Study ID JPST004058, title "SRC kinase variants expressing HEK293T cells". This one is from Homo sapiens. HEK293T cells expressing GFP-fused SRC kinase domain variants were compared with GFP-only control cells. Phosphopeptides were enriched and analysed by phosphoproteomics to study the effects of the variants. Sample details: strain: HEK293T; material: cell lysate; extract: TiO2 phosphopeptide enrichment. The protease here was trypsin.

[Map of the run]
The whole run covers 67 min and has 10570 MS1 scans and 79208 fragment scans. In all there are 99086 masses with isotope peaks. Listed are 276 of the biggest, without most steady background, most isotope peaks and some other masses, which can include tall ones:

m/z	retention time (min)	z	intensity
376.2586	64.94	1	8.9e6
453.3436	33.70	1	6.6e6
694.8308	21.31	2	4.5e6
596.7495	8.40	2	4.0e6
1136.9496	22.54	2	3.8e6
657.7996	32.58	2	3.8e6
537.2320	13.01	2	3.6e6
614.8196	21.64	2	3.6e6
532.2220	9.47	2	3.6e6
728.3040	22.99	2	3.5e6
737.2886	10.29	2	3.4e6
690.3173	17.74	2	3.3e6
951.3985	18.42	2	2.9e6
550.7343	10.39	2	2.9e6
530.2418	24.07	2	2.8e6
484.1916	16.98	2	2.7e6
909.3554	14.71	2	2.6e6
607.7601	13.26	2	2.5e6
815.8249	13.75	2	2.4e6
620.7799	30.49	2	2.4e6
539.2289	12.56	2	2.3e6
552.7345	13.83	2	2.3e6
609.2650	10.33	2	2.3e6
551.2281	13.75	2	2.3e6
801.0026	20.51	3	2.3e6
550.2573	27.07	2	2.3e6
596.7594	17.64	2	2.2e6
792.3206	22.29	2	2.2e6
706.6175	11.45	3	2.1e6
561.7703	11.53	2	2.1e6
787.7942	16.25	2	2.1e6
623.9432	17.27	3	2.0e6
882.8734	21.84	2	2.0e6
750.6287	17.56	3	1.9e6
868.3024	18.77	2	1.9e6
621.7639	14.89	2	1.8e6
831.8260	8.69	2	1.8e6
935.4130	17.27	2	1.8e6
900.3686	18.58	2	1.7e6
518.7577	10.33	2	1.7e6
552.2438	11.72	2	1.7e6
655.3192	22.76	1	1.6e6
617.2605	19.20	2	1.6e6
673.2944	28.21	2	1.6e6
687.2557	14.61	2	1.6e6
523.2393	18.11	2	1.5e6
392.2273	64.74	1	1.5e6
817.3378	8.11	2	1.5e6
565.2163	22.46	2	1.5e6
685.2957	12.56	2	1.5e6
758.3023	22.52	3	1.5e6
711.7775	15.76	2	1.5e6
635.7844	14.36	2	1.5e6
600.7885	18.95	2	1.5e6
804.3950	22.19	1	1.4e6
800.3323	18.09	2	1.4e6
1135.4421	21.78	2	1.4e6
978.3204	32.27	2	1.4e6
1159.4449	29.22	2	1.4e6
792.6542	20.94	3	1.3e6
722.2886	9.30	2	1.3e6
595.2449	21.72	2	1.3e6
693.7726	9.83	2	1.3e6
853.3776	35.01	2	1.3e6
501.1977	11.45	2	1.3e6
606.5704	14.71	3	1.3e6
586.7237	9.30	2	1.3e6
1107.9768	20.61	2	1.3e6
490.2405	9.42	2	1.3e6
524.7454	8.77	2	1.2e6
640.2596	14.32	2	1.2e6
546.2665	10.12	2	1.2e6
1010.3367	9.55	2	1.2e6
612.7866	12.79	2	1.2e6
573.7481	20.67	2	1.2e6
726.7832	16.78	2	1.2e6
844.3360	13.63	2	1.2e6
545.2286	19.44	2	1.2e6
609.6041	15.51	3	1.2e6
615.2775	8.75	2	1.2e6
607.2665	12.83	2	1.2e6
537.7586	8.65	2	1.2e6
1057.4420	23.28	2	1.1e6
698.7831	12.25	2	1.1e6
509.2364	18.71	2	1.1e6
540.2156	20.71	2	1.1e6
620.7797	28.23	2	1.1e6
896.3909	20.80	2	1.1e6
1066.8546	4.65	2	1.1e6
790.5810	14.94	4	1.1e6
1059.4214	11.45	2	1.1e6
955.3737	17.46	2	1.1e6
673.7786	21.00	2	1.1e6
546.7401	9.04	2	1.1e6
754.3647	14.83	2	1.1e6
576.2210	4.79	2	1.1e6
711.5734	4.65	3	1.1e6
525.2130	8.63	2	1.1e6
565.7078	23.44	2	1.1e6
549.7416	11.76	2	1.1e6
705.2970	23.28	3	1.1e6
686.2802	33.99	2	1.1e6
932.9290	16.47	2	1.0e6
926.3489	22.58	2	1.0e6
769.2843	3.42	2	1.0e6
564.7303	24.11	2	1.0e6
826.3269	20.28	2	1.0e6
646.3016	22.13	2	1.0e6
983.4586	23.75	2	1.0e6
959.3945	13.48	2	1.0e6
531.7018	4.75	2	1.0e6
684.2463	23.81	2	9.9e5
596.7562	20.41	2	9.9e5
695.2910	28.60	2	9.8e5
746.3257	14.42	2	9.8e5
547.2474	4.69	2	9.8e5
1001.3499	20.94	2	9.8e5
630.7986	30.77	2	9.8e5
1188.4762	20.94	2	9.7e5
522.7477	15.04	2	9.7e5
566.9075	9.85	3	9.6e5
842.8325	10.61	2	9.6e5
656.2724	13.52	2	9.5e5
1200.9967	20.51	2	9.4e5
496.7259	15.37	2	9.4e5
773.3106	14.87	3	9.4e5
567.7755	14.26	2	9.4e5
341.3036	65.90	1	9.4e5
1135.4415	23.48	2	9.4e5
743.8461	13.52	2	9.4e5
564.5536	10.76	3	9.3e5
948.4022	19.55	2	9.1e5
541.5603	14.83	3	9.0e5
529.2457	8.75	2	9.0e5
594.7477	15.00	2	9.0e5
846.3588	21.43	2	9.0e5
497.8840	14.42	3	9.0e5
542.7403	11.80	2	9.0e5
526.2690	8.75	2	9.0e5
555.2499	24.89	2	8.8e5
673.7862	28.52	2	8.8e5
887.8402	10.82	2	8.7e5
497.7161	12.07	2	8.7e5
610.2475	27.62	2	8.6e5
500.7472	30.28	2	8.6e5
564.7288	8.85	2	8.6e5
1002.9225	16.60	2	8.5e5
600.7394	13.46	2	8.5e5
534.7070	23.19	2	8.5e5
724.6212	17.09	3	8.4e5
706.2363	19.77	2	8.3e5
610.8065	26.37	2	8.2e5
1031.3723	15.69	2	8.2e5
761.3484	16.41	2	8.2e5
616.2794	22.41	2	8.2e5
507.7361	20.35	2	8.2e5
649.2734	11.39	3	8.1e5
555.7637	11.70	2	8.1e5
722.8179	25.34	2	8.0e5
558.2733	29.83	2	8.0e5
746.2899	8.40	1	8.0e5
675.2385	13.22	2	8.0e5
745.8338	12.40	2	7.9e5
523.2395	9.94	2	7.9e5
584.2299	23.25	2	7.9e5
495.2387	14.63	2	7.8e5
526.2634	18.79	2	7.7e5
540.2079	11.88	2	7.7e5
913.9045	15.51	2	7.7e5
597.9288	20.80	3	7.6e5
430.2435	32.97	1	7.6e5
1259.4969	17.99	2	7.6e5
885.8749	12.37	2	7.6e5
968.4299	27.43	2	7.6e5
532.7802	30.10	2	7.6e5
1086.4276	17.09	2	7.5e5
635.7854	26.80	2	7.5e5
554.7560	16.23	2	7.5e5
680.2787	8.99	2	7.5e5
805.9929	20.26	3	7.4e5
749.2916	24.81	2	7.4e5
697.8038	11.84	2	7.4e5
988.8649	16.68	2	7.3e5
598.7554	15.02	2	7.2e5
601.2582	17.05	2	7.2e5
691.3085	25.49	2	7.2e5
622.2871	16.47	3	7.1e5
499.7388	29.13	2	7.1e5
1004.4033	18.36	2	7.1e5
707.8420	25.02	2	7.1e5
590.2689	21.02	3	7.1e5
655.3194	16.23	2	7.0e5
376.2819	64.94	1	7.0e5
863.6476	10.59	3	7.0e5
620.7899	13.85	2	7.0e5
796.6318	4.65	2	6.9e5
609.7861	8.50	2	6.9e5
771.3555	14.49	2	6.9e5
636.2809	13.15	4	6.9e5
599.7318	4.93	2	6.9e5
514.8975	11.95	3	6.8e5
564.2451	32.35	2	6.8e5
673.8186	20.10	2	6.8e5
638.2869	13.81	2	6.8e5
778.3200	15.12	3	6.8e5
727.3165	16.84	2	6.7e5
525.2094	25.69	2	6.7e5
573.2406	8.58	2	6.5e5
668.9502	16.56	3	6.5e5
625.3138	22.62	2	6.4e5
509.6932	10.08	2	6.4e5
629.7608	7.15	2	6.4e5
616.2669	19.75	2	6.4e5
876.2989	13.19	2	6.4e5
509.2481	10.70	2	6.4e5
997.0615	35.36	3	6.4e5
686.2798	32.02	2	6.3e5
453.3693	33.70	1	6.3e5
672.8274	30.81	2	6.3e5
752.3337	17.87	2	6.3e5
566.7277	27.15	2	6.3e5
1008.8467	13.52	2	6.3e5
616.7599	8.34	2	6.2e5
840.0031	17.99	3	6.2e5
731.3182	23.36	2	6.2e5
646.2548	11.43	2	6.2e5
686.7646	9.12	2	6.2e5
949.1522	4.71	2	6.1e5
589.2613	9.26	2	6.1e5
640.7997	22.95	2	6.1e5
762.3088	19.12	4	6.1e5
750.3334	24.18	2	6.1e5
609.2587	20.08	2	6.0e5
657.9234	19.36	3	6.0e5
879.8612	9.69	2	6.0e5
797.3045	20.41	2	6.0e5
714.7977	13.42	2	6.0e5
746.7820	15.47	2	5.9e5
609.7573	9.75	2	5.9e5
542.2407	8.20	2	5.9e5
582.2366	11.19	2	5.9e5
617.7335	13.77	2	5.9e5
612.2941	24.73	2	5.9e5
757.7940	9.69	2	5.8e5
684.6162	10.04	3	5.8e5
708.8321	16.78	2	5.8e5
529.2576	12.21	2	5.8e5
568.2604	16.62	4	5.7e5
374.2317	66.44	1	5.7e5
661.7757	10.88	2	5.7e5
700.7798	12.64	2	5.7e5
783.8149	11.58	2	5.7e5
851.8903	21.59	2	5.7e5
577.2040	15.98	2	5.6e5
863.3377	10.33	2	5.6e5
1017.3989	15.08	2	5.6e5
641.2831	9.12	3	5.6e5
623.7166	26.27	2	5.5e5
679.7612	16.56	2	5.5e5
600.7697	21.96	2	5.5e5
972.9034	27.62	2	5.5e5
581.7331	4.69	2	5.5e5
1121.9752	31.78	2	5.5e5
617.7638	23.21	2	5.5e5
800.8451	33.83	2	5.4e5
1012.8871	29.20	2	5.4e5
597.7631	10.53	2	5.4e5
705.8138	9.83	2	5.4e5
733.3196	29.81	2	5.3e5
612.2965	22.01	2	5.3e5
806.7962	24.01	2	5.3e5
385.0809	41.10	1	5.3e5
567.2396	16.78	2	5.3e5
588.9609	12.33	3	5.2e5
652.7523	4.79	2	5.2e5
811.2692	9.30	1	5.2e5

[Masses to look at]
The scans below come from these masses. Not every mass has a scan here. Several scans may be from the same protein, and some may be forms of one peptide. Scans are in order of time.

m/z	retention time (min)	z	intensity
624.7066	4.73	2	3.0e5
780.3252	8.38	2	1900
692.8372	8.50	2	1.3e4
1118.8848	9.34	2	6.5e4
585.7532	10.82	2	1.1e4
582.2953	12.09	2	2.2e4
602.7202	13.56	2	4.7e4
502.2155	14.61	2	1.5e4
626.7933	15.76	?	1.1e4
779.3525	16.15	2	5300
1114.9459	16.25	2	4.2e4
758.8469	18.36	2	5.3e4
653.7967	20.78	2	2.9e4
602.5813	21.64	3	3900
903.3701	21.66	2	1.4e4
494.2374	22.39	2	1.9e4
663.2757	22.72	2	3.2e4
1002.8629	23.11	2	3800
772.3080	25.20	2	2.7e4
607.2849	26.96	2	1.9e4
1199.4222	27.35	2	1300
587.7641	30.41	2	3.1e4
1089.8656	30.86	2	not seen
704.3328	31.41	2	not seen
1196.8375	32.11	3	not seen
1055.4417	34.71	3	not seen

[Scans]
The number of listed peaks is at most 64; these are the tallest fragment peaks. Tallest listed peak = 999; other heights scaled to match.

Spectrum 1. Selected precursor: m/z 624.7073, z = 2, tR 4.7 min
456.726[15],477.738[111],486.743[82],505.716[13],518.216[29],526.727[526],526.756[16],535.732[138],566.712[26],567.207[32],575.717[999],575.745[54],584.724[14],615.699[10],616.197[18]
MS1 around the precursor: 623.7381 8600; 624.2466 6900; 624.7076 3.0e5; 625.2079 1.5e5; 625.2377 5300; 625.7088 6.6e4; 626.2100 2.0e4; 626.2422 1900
Ions assigned: none made
Rank 1: not identified

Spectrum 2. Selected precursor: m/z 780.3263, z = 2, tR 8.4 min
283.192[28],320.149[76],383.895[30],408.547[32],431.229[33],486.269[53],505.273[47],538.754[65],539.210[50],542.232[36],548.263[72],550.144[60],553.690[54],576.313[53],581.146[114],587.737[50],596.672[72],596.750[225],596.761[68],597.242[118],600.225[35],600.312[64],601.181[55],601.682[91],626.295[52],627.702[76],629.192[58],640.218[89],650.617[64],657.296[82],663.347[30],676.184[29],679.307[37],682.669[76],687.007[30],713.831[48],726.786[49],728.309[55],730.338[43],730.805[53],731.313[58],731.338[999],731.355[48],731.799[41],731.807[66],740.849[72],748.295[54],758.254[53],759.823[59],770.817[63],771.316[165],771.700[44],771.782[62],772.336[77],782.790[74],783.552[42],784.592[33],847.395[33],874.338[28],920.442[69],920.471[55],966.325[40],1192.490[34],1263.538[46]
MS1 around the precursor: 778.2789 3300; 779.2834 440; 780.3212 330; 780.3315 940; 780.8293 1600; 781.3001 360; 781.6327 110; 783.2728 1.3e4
Ions assigned:
y5: 576.313
y6: 663.347
y8: 920.442
b6: 640.218
b11++: 600.225
y4-NH3: 431.229
b6-H3PO4: 542.232
b9-H2O: 966.325
precursor-H3PO4++: 731.338
precursor-H2O++: 771.316
Rank 1: RGSGS(+79.97)DQESQSVSR
Match probability: 0.60
Other contenders: RGS(+79.97)GSDQESQSVSR [0.25]
Same sequence; the site is what is uncertain.
Source protein: Zinc finger protein 536 (ZNF536, O15090)

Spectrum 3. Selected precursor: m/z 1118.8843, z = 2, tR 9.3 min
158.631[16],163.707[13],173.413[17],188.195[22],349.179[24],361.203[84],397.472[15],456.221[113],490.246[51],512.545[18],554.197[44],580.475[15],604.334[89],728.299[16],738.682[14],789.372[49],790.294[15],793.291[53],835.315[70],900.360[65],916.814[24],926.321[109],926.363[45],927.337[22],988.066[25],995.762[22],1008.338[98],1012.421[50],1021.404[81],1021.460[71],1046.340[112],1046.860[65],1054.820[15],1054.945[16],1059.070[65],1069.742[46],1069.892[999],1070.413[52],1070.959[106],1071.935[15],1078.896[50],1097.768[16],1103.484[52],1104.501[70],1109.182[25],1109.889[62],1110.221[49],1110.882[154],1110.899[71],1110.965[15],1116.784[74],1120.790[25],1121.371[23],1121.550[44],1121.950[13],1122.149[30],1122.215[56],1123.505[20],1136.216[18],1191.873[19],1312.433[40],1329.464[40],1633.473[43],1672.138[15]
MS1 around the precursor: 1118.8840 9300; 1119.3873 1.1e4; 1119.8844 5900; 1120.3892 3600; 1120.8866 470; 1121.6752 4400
Ions assigned:
y3: 361.203
y5: 604.334
y7: 900.360
b5: 554.197
b8: 926.321
b5-H3PO4: 456.221
b7-H2O: 793.291
precursor-H3PO4++: 1069.892
precursor-H2O++: 1109.889
Rank 1: S(+79.97)GKNSQEDS(+79.97)EDS(+79.97)EDKDVK
Match probability: 0.20
Other contenders: SGKNS(+79.97)QEDS(+79.97)EDS(+79.97)EDKDVK [0.15]
Same sequence; the site is what is uncertain.
Source protein: Nuclear ubiquitous casein and cyclin-dependent kinase substrate 1 (NUCKS1, Q9H1E3), if the peptide is right

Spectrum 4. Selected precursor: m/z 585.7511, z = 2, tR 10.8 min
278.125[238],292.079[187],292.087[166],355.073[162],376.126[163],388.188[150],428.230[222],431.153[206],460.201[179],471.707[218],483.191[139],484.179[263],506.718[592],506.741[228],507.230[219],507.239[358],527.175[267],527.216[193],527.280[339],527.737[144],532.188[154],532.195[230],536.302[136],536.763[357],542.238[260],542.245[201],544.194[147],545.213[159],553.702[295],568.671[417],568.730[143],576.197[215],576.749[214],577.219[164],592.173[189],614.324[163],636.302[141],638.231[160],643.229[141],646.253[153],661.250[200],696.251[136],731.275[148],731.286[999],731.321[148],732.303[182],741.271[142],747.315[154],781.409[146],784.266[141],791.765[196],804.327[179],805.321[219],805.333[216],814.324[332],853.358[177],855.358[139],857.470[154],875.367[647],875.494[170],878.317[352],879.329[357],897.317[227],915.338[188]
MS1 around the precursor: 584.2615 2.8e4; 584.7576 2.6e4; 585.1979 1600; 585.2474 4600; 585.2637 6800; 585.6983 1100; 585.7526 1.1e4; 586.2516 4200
Ions assigned:
y4: 646.253
y5: 747.315
y6: 804.327
y7: 875.367
y8++: 506.718
y9++: 542.238
b8: 897.317
b3-H2O: 278.125
b6-H2O: 507.230
precursor-H3PO4++: 536.763
precursor-H2O++: 576.749
Rank 1: SAHAGTY(+79.97)EVR
Match probability: 0.99
Source protein: Translocon-associated protein subunit delta (SSR4, P51571)

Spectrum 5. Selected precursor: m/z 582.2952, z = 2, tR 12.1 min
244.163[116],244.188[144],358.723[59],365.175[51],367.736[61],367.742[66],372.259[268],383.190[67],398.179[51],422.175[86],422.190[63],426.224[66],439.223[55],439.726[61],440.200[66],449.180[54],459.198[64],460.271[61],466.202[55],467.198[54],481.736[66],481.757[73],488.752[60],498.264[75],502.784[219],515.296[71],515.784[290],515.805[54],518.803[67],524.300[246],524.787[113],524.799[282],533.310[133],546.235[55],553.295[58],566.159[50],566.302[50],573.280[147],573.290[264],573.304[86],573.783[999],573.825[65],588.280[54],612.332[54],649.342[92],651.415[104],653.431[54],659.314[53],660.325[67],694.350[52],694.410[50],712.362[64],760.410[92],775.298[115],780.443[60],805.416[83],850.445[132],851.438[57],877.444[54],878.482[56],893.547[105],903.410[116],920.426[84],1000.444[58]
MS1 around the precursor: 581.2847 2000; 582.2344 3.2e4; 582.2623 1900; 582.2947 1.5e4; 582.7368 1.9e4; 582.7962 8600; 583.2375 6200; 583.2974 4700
Ions assigned:
y2: 244.163
y3: 372.259
y7: 850.445
b8: 920.426
y6-H3PO4: 651.415
b7-H3PO4: 694.350
b7-NH3: 775.298
b8-NH3: 903.410
b9-NH3: 1000.444
precursor-H3PO4++: 533.310
precursor-H2O++: 573.290
precursor-NH3++: 573.783
Rank 1: QGQTS(+79.97)PIKPK
Match probability: 0.85
Source protein: Protein TANC2 (TANC2, Q9HCD6)

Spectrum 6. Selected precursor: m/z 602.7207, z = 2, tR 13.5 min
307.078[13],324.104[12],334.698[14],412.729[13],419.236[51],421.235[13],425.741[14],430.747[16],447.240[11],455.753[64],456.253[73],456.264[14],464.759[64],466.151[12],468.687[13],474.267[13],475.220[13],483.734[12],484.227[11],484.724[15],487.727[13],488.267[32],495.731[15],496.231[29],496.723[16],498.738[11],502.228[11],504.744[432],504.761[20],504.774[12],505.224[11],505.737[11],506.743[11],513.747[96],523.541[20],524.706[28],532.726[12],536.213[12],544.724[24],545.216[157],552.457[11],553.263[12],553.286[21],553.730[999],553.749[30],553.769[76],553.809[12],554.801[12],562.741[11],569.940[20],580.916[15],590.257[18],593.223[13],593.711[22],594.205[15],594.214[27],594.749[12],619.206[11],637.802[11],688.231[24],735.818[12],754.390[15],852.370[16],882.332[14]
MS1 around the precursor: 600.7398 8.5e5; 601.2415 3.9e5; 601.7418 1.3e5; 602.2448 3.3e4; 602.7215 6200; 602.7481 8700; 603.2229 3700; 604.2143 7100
Ions assigned: none made
Rank 1: no confident match

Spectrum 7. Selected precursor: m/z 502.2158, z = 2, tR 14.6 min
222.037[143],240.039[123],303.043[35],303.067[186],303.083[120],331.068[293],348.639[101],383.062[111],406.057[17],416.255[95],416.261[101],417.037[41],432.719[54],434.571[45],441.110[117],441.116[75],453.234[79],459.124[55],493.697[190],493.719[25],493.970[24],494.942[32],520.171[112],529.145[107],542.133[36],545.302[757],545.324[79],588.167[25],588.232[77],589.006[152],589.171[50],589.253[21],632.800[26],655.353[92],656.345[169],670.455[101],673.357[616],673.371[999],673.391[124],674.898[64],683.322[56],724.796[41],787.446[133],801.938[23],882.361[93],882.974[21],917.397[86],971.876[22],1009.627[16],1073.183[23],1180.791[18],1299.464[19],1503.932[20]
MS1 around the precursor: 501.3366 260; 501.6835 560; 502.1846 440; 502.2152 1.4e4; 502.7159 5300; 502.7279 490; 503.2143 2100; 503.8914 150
Ions assigned:
y4: 416.261
y5: 545.302
y6: 673.357
b2: 331.068
b3: 459.124
b4: 588.167
y6-H2O: 655.353
b3-H2O: 441.116
precursor-NH3++: 493.697
Rank 1: SY(+79.97)QEGLAR
Match probability: 0.90
Source protein: Protein AAR2 homolog (AAR2, Q9Y312)

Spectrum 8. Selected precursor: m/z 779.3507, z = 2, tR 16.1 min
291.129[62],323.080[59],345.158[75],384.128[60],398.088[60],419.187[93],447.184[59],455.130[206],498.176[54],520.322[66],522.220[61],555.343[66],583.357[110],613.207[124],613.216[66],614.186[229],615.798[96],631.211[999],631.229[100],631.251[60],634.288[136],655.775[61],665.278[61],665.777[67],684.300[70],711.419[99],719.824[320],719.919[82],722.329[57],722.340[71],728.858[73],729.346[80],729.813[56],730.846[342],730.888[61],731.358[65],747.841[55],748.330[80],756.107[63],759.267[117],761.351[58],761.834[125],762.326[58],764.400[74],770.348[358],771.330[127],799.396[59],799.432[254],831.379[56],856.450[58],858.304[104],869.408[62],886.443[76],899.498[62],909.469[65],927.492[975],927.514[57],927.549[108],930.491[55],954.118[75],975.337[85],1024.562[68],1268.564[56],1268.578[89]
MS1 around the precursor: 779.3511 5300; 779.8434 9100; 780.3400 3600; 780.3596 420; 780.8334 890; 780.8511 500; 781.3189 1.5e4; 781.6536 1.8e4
Ions assigned:
y3: 291.129
y5: 631.211
y7: 759.267
y9: 975.337
b5: 583.357
b7: 799.432
b8: 856.450
b9: 927.492
b10: 1024.562
b11++: 634.288
b13++: 719.824
y5-H2O: 613.207
y5-NH3: 614.186
b9-H2O: 909.469
a9: 899.498
precursor-H2O++: 770.348
PY(+79.97)N internal: 455.130
Rank 1: KVQQVSEGAPY(+79.97)NGT
Match probability: 0.99
Source protein: TELO2-interacting protein 2 (TTI2, Q6NXR4)

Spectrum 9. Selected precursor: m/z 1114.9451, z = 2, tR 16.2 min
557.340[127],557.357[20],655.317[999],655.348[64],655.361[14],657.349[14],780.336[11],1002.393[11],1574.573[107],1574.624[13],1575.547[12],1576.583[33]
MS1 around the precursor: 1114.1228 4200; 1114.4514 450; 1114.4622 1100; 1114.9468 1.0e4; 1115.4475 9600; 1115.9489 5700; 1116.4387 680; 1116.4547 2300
Ions assigned:
y6: 780.336
y13: 1574.573
b8: 655.317
Rank 1: DGAGSPGLSEDC(+57.02)SESQQT(+79.97)PAR
Match probability: 0.50
Source protein: (E2-independent) E3 ubiquitin-conjugating enzyme FATS (C10orf90, Q96M02), if the peptide is right

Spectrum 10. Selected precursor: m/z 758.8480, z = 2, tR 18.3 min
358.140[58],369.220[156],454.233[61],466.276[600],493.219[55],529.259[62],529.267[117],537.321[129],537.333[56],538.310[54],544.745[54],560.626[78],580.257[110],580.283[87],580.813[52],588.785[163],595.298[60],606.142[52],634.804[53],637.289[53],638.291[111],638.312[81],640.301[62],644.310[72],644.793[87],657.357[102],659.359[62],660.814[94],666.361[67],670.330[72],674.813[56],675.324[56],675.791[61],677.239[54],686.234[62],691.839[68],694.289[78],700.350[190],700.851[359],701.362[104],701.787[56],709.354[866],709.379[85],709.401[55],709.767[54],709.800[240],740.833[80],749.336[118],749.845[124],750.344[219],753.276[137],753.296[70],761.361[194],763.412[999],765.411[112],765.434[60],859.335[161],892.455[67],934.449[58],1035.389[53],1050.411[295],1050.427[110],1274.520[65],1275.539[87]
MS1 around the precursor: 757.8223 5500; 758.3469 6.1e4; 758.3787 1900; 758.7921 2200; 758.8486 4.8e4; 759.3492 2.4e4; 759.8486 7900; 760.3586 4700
Ions assigned:
y3: 369.220
y4: 466.276
y5: 537.321
y6: 666.361
y7: 763.412
y8: 892.455
y11: 1274.520
b6: 753.276
b9: 1050.411
y11-H3PO4++: 588.785
precursor-H3PO4++: 709.354
precursor-H2O++: 749.336
precursor-NH3++: 749.845
precursor-NH3++ isotope: 750.344
Rank 1: LQS(+79.97)SQEPEAPPPR via the M+1 peak
Match probability: 0.90
Source protein: Melanoma-associated antigen D2 (MAGED2, Q9UNF1)

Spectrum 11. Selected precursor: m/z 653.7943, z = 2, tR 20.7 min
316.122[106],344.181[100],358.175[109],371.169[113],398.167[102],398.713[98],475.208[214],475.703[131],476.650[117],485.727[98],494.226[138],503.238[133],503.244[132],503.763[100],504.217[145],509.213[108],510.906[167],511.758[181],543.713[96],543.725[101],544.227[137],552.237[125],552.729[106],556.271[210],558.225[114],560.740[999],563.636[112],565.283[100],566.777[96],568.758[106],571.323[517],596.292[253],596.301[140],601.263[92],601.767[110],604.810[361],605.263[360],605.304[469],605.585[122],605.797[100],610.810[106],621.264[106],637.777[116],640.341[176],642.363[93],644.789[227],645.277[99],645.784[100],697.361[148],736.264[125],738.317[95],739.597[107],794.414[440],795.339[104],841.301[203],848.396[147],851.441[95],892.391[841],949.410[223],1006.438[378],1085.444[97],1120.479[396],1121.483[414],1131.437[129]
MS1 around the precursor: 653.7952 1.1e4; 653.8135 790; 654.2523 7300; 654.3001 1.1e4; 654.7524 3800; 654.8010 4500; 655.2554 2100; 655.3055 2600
Ions assigned:
y5: 571.323
y6: 738.317
y7: 795.339
y7++: 398.167
y8: 892.391
y9: 949.410
y9++: 475.208
y10: 1006.438
y11: 1120.479
y11++: 560.740
b4: 358.175
b8: 736.264
y6-H3PO4: 640.341
y7-H3PO4: 697.361
y8-H3PO4: 794.414
y9-H3PO4: 851.441
y11-H3PO4++: 511.758
y12-H2O++: 601.263
y12-NH3++: 601.767
b6-H2O: 494.226
b7-NH3: 552.237
precursor-H3PO4++: 604.810
precursor-H2O++: 644.789
precursor-NH3++: 645.277
precursor-NH3++ isotope: 645.784
y11 isotope: 1121.483
Rank 1: SVNGGPGS(+79.97)PDLAR
Match probability: 0.99
Source protein: Protocadherin-7 (PCDH7, O60245)

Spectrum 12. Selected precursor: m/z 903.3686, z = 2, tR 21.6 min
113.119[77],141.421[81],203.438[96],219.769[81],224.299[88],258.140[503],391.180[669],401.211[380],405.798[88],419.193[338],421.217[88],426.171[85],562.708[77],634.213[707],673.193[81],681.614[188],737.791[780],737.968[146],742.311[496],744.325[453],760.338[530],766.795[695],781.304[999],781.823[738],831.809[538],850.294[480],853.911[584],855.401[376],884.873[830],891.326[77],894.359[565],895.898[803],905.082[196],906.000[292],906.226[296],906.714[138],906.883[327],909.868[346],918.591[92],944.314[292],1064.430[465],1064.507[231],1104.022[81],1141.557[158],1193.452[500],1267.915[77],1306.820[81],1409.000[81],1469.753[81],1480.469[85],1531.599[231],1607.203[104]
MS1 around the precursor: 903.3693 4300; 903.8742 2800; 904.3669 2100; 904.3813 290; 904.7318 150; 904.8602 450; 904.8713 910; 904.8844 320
Ions assigned:
y3: 391.180
y4: 634.213
y6: 850.294
y8: 1064.430
y9: 1193.452
y12++: 737.791
y13++: 781.304
b4: 419.193
b7: 742.311
b8: 855.401
y2-H2O: 258.140
precursor-H2O++: 894.359
Rank 1: MISSGHELTTDY(+79.97)DEK
Match probability: 0.99
Source protein: Ubiquitin carboxyl-terminal hydrolase 34 (USP34, Q70CQ2)

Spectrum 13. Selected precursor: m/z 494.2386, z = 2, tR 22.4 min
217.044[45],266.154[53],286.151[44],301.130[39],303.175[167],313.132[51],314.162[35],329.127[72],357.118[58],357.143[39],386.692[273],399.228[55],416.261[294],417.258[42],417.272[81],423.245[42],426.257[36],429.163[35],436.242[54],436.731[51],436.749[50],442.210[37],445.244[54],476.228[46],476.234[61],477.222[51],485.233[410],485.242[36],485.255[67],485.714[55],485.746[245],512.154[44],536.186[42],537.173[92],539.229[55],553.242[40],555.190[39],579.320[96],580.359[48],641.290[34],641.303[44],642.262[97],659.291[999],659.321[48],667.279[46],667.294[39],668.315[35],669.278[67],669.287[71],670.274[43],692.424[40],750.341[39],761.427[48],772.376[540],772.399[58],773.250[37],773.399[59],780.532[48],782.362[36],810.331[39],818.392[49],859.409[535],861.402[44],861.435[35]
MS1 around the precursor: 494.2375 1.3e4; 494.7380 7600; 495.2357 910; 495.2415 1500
Ions assigned:
y2: 303.175
y3: 416.261
y4: 659.291
y5: 772.376
y5++: 386.692
y6: 859.409
y2-NH3: 286.151
y4-NH3: 642.262
b4-NH3: 555.190
b5-H2O: 667.279
precursor-H3PO4++: 445.244
precursor-H2O++: 485.233
IY(+79.97)-CO internal: 329.127
IY(+79.97) internal: 357.118
Rank 1: QSIY(+79.97)IQR
Match probability: 0.99
Source protein: Zinc finger protein 552 (ZNF552, Q9H707) (or a close relative)

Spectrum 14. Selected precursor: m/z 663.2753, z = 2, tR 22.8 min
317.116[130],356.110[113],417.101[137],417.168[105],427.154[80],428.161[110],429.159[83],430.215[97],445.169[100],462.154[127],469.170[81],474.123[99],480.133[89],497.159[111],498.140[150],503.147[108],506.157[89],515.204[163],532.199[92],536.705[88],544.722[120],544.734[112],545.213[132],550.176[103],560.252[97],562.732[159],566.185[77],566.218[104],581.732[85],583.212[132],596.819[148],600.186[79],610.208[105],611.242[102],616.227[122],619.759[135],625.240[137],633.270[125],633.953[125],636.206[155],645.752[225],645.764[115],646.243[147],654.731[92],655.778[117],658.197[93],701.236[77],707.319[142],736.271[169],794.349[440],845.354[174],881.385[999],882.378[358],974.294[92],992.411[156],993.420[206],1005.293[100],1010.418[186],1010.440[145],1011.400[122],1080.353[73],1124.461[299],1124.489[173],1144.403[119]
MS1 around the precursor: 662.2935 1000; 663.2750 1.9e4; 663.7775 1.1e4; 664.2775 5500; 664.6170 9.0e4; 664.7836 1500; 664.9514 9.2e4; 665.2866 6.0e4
Ions assigned:
y4: 560.252
y5: 707.319
y6: 794.349
y7: 881.385
y8: 1010.418
y9: 1124.461
y9++: 562.732
y10++: 619.759
b4: 445.169
b5: 532.199
b9: 1080.353
y8-H2O: 992.411
y10-NH3++: 611.242
b4-H2O: 427.154
Rank 1: SNNESSFY(+79.97)AVK
Match probability: 0.99
Source protein: Pre-mRNA-processing factor 39 (PRPF39, Q86UA1)

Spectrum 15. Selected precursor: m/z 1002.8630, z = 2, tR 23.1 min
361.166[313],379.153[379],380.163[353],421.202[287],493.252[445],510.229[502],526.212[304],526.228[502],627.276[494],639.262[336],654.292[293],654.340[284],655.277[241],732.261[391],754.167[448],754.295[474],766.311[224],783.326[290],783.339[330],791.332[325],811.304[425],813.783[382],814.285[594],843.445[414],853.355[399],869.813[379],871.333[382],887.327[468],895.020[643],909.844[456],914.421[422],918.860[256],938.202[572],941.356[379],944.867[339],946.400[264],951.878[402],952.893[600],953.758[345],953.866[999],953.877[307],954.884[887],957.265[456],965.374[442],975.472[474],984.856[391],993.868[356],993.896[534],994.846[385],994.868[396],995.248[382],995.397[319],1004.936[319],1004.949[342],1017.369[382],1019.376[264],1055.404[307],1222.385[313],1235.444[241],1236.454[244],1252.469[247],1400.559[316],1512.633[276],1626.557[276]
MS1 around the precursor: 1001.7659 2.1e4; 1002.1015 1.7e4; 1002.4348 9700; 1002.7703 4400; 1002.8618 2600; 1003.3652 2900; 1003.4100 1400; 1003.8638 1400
Ions assigned:
y4: 510.229
y5: 639.262
y6: 754.295
y9: 1055.404
y10: 1222.385
y13: 1626.557
y13++: 813.783
b4: 526.228
b5: 654.292
b6: 783.326
b6-NH3: 766.311
precursor-H3PO4++: 953.877
precursor-H2O++: 993.868
y13++ isotope: 814.285
Rank 1: YSQFQES(+79.97)DDADEDYGR
Match probability: 0.99
Source protein: Nuclear ubiquitous casein and cyclin-dependent kinase substrate 1 (NUCKS1, Q9H1E3)

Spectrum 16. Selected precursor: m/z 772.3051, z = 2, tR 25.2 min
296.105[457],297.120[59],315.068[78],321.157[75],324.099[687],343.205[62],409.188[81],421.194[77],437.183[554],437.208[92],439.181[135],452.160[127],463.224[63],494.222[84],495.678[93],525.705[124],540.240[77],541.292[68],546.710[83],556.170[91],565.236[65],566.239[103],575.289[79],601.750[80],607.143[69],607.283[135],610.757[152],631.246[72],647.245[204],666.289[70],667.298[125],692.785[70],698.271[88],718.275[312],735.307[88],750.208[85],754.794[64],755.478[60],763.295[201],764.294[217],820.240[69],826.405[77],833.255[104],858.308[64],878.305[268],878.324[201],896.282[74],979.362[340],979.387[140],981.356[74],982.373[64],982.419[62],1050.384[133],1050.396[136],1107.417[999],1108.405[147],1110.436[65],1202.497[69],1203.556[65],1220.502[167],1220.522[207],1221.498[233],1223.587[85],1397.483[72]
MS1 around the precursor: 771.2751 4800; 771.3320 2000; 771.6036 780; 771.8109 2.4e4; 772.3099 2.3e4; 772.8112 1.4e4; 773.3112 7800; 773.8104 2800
Ions assigned:
y5: 647.245
y6: 718.275
y7: 878.305
y8: 979.362
y9: 1050.396
y9++: 525.705
y10: 1107.417
y11: 1220.502
y11++: 610.757
b2: 324.099
b3: 437.183
b5: 565.236
b6: 666.289
b12: 1397.483
y11-H2O: 1202.497
y11-H2O++: 601.750
a2: 296.105
a3: 409.188
precursor-H2O++: 763.295
y11 isotope: 1221.498
Rank 1: C(+57.02)YLGATC(+57.02)AY(+79.97)DAAK
Match probability: 0.99
Source protein: Gem-associated protein 5 (GEMIN5, Q8TEQ6)

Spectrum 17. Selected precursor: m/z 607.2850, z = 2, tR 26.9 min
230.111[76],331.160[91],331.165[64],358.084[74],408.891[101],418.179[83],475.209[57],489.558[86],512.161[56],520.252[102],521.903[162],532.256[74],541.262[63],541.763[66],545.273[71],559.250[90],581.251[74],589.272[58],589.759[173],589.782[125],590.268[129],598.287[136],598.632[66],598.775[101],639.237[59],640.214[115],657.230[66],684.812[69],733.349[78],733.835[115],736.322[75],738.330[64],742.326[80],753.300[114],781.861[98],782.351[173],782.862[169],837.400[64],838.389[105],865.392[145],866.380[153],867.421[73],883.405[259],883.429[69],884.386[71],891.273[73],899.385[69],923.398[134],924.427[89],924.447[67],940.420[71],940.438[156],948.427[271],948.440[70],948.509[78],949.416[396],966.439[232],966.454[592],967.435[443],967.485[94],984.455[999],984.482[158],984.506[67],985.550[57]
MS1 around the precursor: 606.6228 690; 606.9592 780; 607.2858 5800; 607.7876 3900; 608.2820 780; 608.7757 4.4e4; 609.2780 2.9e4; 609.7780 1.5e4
Ions assigned:
y7: 883.405
y8: 984.455
b2: 230.111
b3: 331.160
y6-NH3: 753.300
y7-H2O: 865.392
y7-NH3: 866.380
y8-H2O: 966.439
y8-NH3: 967.435
precursor-H2O++: 598.287
precursor-NH3++: 598.775
Rank 1: QTTITS(+79.97)HFAK
Match probability: 0.45
Other contenders: QTTIT(+79.97)SHFAK [0.10]
Same sequence; the site is what is uncertain.
Source protein: DNA (cytosine-5)-methyltransferase 1 (DNMT1, P26358), if the peptide is right

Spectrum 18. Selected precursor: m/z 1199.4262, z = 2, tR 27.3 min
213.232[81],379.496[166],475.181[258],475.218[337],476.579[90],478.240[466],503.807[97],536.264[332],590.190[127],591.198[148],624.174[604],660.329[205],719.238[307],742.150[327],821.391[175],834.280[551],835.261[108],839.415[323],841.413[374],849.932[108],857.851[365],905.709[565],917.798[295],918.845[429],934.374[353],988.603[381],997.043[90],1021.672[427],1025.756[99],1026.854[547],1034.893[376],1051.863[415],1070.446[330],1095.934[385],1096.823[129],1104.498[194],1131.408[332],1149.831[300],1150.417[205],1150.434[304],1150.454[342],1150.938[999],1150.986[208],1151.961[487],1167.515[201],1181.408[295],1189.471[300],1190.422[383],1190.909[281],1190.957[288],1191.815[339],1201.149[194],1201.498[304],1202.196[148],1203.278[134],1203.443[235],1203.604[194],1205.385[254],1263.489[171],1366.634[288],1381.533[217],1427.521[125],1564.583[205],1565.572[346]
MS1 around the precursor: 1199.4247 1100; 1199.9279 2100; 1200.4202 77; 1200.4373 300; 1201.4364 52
Ions assigned:
y4: 590.190
y5: 719.238
y6: 834.280
y14++: 917.798
b10: 1263.489
b13: 1564.583
b7-H2O: 821.391
precursor-H3PO4++: 1150.434
precursor-H2O++: 1190.422
precursor-NH3++: 1190.909
Rank 1: VVDYSQFQES(+79.97)DDADEDY(+79.97)GR
Match probability: 0.65
Other contenders: VVDY(+79.97)SQFQESDDADEDY(+79.97)GR [0.20]
Same sequence; the site is what is uncertain.
Source protein: Nuclear ubiquitous casein and cyclin-dependent kinase substrate 1 (NUCKS1, Q9H1E3)

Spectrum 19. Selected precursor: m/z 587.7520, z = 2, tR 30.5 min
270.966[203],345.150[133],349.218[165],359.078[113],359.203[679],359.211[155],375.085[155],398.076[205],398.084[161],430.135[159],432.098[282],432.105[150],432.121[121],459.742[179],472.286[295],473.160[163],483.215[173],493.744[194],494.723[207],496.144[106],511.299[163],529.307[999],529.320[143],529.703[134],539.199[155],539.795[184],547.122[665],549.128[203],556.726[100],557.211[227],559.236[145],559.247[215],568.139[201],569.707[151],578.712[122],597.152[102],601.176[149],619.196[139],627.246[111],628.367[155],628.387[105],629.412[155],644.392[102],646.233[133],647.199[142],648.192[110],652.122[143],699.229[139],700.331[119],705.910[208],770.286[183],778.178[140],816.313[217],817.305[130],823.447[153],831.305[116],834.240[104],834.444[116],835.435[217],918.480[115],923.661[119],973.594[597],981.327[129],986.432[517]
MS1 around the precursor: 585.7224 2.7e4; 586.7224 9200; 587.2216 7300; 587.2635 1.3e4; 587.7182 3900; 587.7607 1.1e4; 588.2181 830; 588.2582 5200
Ions assigned:
y3: 359.203
y4: 472.286
y5: 529.307
y8: 986.432
y9++: 559.236
b3: 432.098
b4: 547.122
y5-H2O: 511.299
Rank 1: GMY(+79.97)DVGLPSR
Match probability: 0.99
Source protein: UDP-N-acetylhexosamine pyrophosphorylase (UAP1, Q16222)

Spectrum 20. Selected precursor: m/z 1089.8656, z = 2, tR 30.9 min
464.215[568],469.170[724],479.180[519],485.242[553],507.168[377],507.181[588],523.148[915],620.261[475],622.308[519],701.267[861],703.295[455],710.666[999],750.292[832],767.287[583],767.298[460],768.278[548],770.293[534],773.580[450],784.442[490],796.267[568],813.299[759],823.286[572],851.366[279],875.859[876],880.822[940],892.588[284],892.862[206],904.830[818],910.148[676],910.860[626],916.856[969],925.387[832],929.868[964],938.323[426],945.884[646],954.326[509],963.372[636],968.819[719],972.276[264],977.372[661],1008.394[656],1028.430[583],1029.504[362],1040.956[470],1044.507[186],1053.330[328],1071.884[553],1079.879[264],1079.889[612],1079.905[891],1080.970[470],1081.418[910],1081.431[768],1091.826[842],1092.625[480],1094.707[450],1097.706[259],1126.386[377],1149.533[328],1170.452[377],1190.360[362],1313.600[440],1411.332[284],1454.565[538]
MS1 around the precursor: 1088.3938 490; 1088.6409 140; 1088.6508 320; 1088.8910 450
Ions assigned:
y7: 823.286
y8: 938.323
y9: 1053.330
b4: 507.168
b5: 620.261
b6: 767.287
b9: 1126.386
b6-CH4SO: 703.295
a4: 479.180
Rank 1: DEDFLM(+15.99)EDDDDSDY(+79.97)GSSK
Match probability: 0.60
Source protein: Nuclear ubiquitous casein and cyclin-dependent kinase substrate 1 (NUCKS1, Q9H1E3), if the peptide is right

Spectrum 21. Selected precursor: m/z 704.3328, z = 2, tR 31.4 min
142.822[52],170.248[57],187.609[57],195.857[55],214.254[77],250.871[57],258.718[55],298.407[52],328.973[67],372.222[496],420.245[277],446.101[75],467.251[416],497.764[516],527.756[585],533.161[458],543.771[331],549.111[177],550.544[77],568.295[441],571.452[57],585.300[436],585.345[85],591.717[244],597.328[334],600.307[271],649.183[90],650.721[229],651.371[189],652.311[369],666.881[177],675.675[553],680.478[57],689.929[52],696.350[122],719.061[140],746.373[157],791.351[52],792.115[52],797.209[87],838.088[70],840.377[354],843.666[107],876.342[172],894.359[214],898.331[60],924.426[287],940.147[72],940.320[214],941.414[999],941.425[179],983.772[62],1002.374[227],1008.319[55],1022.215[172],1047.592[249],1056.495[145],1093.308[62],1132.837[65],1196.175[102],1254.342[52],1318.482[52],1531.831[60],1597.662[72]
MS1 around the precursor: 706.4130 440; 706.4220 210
Ions assigned:
y3: 372.222
y5: 597.328
y6: 840.377
y7: 941.414
y8++: 527.756
b4: 467.251
b5: 568.295
Rank 1: (-17.03)-QELITY(+79.97)PQPQK
Match probability: 0.98
Source protein: RNA-binding protein 6 (RBM6, P78332)

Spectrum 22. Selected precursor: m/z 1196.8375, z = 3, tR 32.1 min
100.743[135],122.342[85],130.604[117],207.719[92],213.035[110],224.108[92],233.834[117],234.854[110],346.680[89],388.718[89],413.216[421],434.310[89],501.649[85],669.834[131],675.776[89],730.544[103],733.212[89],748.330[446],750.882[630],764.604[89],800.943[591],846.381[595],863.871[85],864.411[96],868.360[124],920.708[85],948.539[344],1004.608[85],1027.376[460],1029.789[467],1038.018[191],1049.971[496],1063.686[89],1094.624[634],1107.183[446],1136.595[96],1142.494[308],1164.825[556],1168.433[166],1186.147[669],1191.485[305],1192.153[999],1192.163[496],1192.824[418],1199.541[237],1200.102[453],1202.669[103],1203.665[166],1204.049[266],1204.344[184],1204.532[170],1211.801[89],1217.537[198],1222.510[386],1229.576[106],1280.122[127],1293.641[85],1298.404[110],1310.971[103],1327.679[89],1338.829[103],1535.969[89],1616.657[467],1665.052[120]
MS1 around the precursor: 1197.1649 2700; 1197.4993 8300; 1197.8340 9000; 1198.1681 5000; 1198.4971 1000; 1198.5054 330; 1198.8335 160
Ions assigned: none made
Rank 1: unknown

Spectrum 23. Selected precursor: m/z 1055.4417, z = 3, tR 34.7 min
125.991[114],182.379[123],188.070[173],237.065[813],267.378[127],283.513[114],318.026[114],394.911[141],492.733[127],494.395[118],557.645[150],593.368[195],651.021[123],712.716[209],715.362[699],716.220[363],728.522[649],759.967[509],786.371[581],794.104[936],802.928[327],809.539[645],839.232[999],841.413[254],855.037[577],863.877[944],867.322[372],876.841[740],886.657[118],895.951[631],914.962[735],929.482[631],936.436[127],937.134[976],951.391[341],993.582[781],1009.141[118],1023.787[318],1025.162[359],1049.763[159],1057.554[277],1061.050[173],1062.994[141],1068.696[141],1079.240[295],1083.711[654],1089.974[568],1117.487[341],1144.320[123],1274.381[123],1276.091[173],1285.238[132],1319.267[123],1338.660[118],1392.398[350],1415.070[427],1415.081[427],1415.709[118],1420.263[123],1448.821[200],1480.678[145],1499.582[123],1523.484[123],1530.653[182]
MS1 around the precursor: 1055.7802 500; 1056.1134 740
Ions assigned: none made
Rank 1: no peptide assigned

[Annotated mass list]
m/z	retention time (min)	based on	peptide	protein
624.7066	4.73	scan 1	unlabelled	-
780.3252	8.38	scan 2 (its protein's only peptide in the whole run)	RGSGS(+79.97)DQESQSVSR (site uncertain)	ZNF536 (rests on one peptide)
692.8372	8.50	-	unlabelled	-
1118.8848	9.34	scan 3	S(+79.97)GKNSQEDS(+79.97)EDS(+79.97)EDKDVK (only a guess)	NUCKS1, if the peptide is right
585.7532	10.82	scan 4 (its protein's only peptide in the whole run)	SAHAGTY(+79.97)EVR	SSR4 (rests on one peptide)
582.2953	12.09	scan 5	QGQTS(+79.97)PIKPK	TANC2
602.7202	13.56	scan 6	unlabelled	-
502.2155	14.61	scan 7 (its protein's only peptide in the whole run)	SY(+79.97)QEGLAR	AAR2 (rests on one peptide)
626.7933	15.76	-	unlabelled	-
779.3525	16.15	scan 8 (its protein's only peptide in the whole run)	KVQQVSEGAPY(+79.97)NGT	TTI2 (rests on one peptide)
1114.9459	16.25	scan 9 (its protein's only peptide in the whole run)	DGAGSPGLSEDC(+57.02)SESQQT(+79.97)PAR (uncertain)	C10orf90, if the peptide is right (rests on one peptide)
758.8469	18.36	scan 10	LQS(+79.97)SQEPEAPPPR via the M+1 peak	MAGED2
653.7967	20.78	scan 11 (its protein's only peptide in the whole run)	SVNGGPGS(+79.97)PDLAR	PCDH7 (rests on one peptide)
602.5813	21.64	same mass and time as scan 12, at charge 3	MISSGHELTTDY(+79.97)DEK	USP34
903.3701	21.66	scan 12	MISSGHELTTDY(+79.97)DEK	USP34
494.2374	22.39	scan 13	QSIY(+79.97)IQR	ZNF552 (or a close relative)
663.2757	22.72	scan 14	SNNESSFY(+79.97)AVK	PRPF39
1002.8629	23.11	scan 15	YSQFQES(+79.97)DDADEDYGR	NUCKS1
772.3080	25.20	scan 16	C(+57.02)YLGATC(+57.02)AY(+79.97)DAAK	GEMIN5
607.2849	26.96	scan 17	QTTITS(+79.97)HFAK (only a guess)	DNMT1, if the peptide is right
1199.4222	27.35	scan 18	VVDYSQFQES(+79.97)DDADEDY(+79.97)GR (site uncertain)	NUCKS1
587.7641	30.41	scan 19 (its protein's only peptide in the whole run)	GMY(+79.97)DVGLPSR	UAP1 (rests on one peptide)
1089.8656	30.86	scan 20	DEDFLM(+15.99)EDDDDSDY(+79.97)GSSK (uncertain)	NUCKS1, if the peptide is right
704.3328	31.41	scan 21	(-17.03)-QELITY(+79.97)PQPQK	RBM6
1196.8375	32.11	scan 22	unlabelled	-
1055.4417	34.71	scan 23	unlabelled	-

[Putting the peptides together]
- Scans 15 and 18: 2 peptides of Nuclear ubiquitous casein and cyclin-dependent kinase substrate 1 (NUCKS1, Q9H1E3). These scans cover residues 10-28 of its 243 residues. Scans 3 and 20 may belong here too.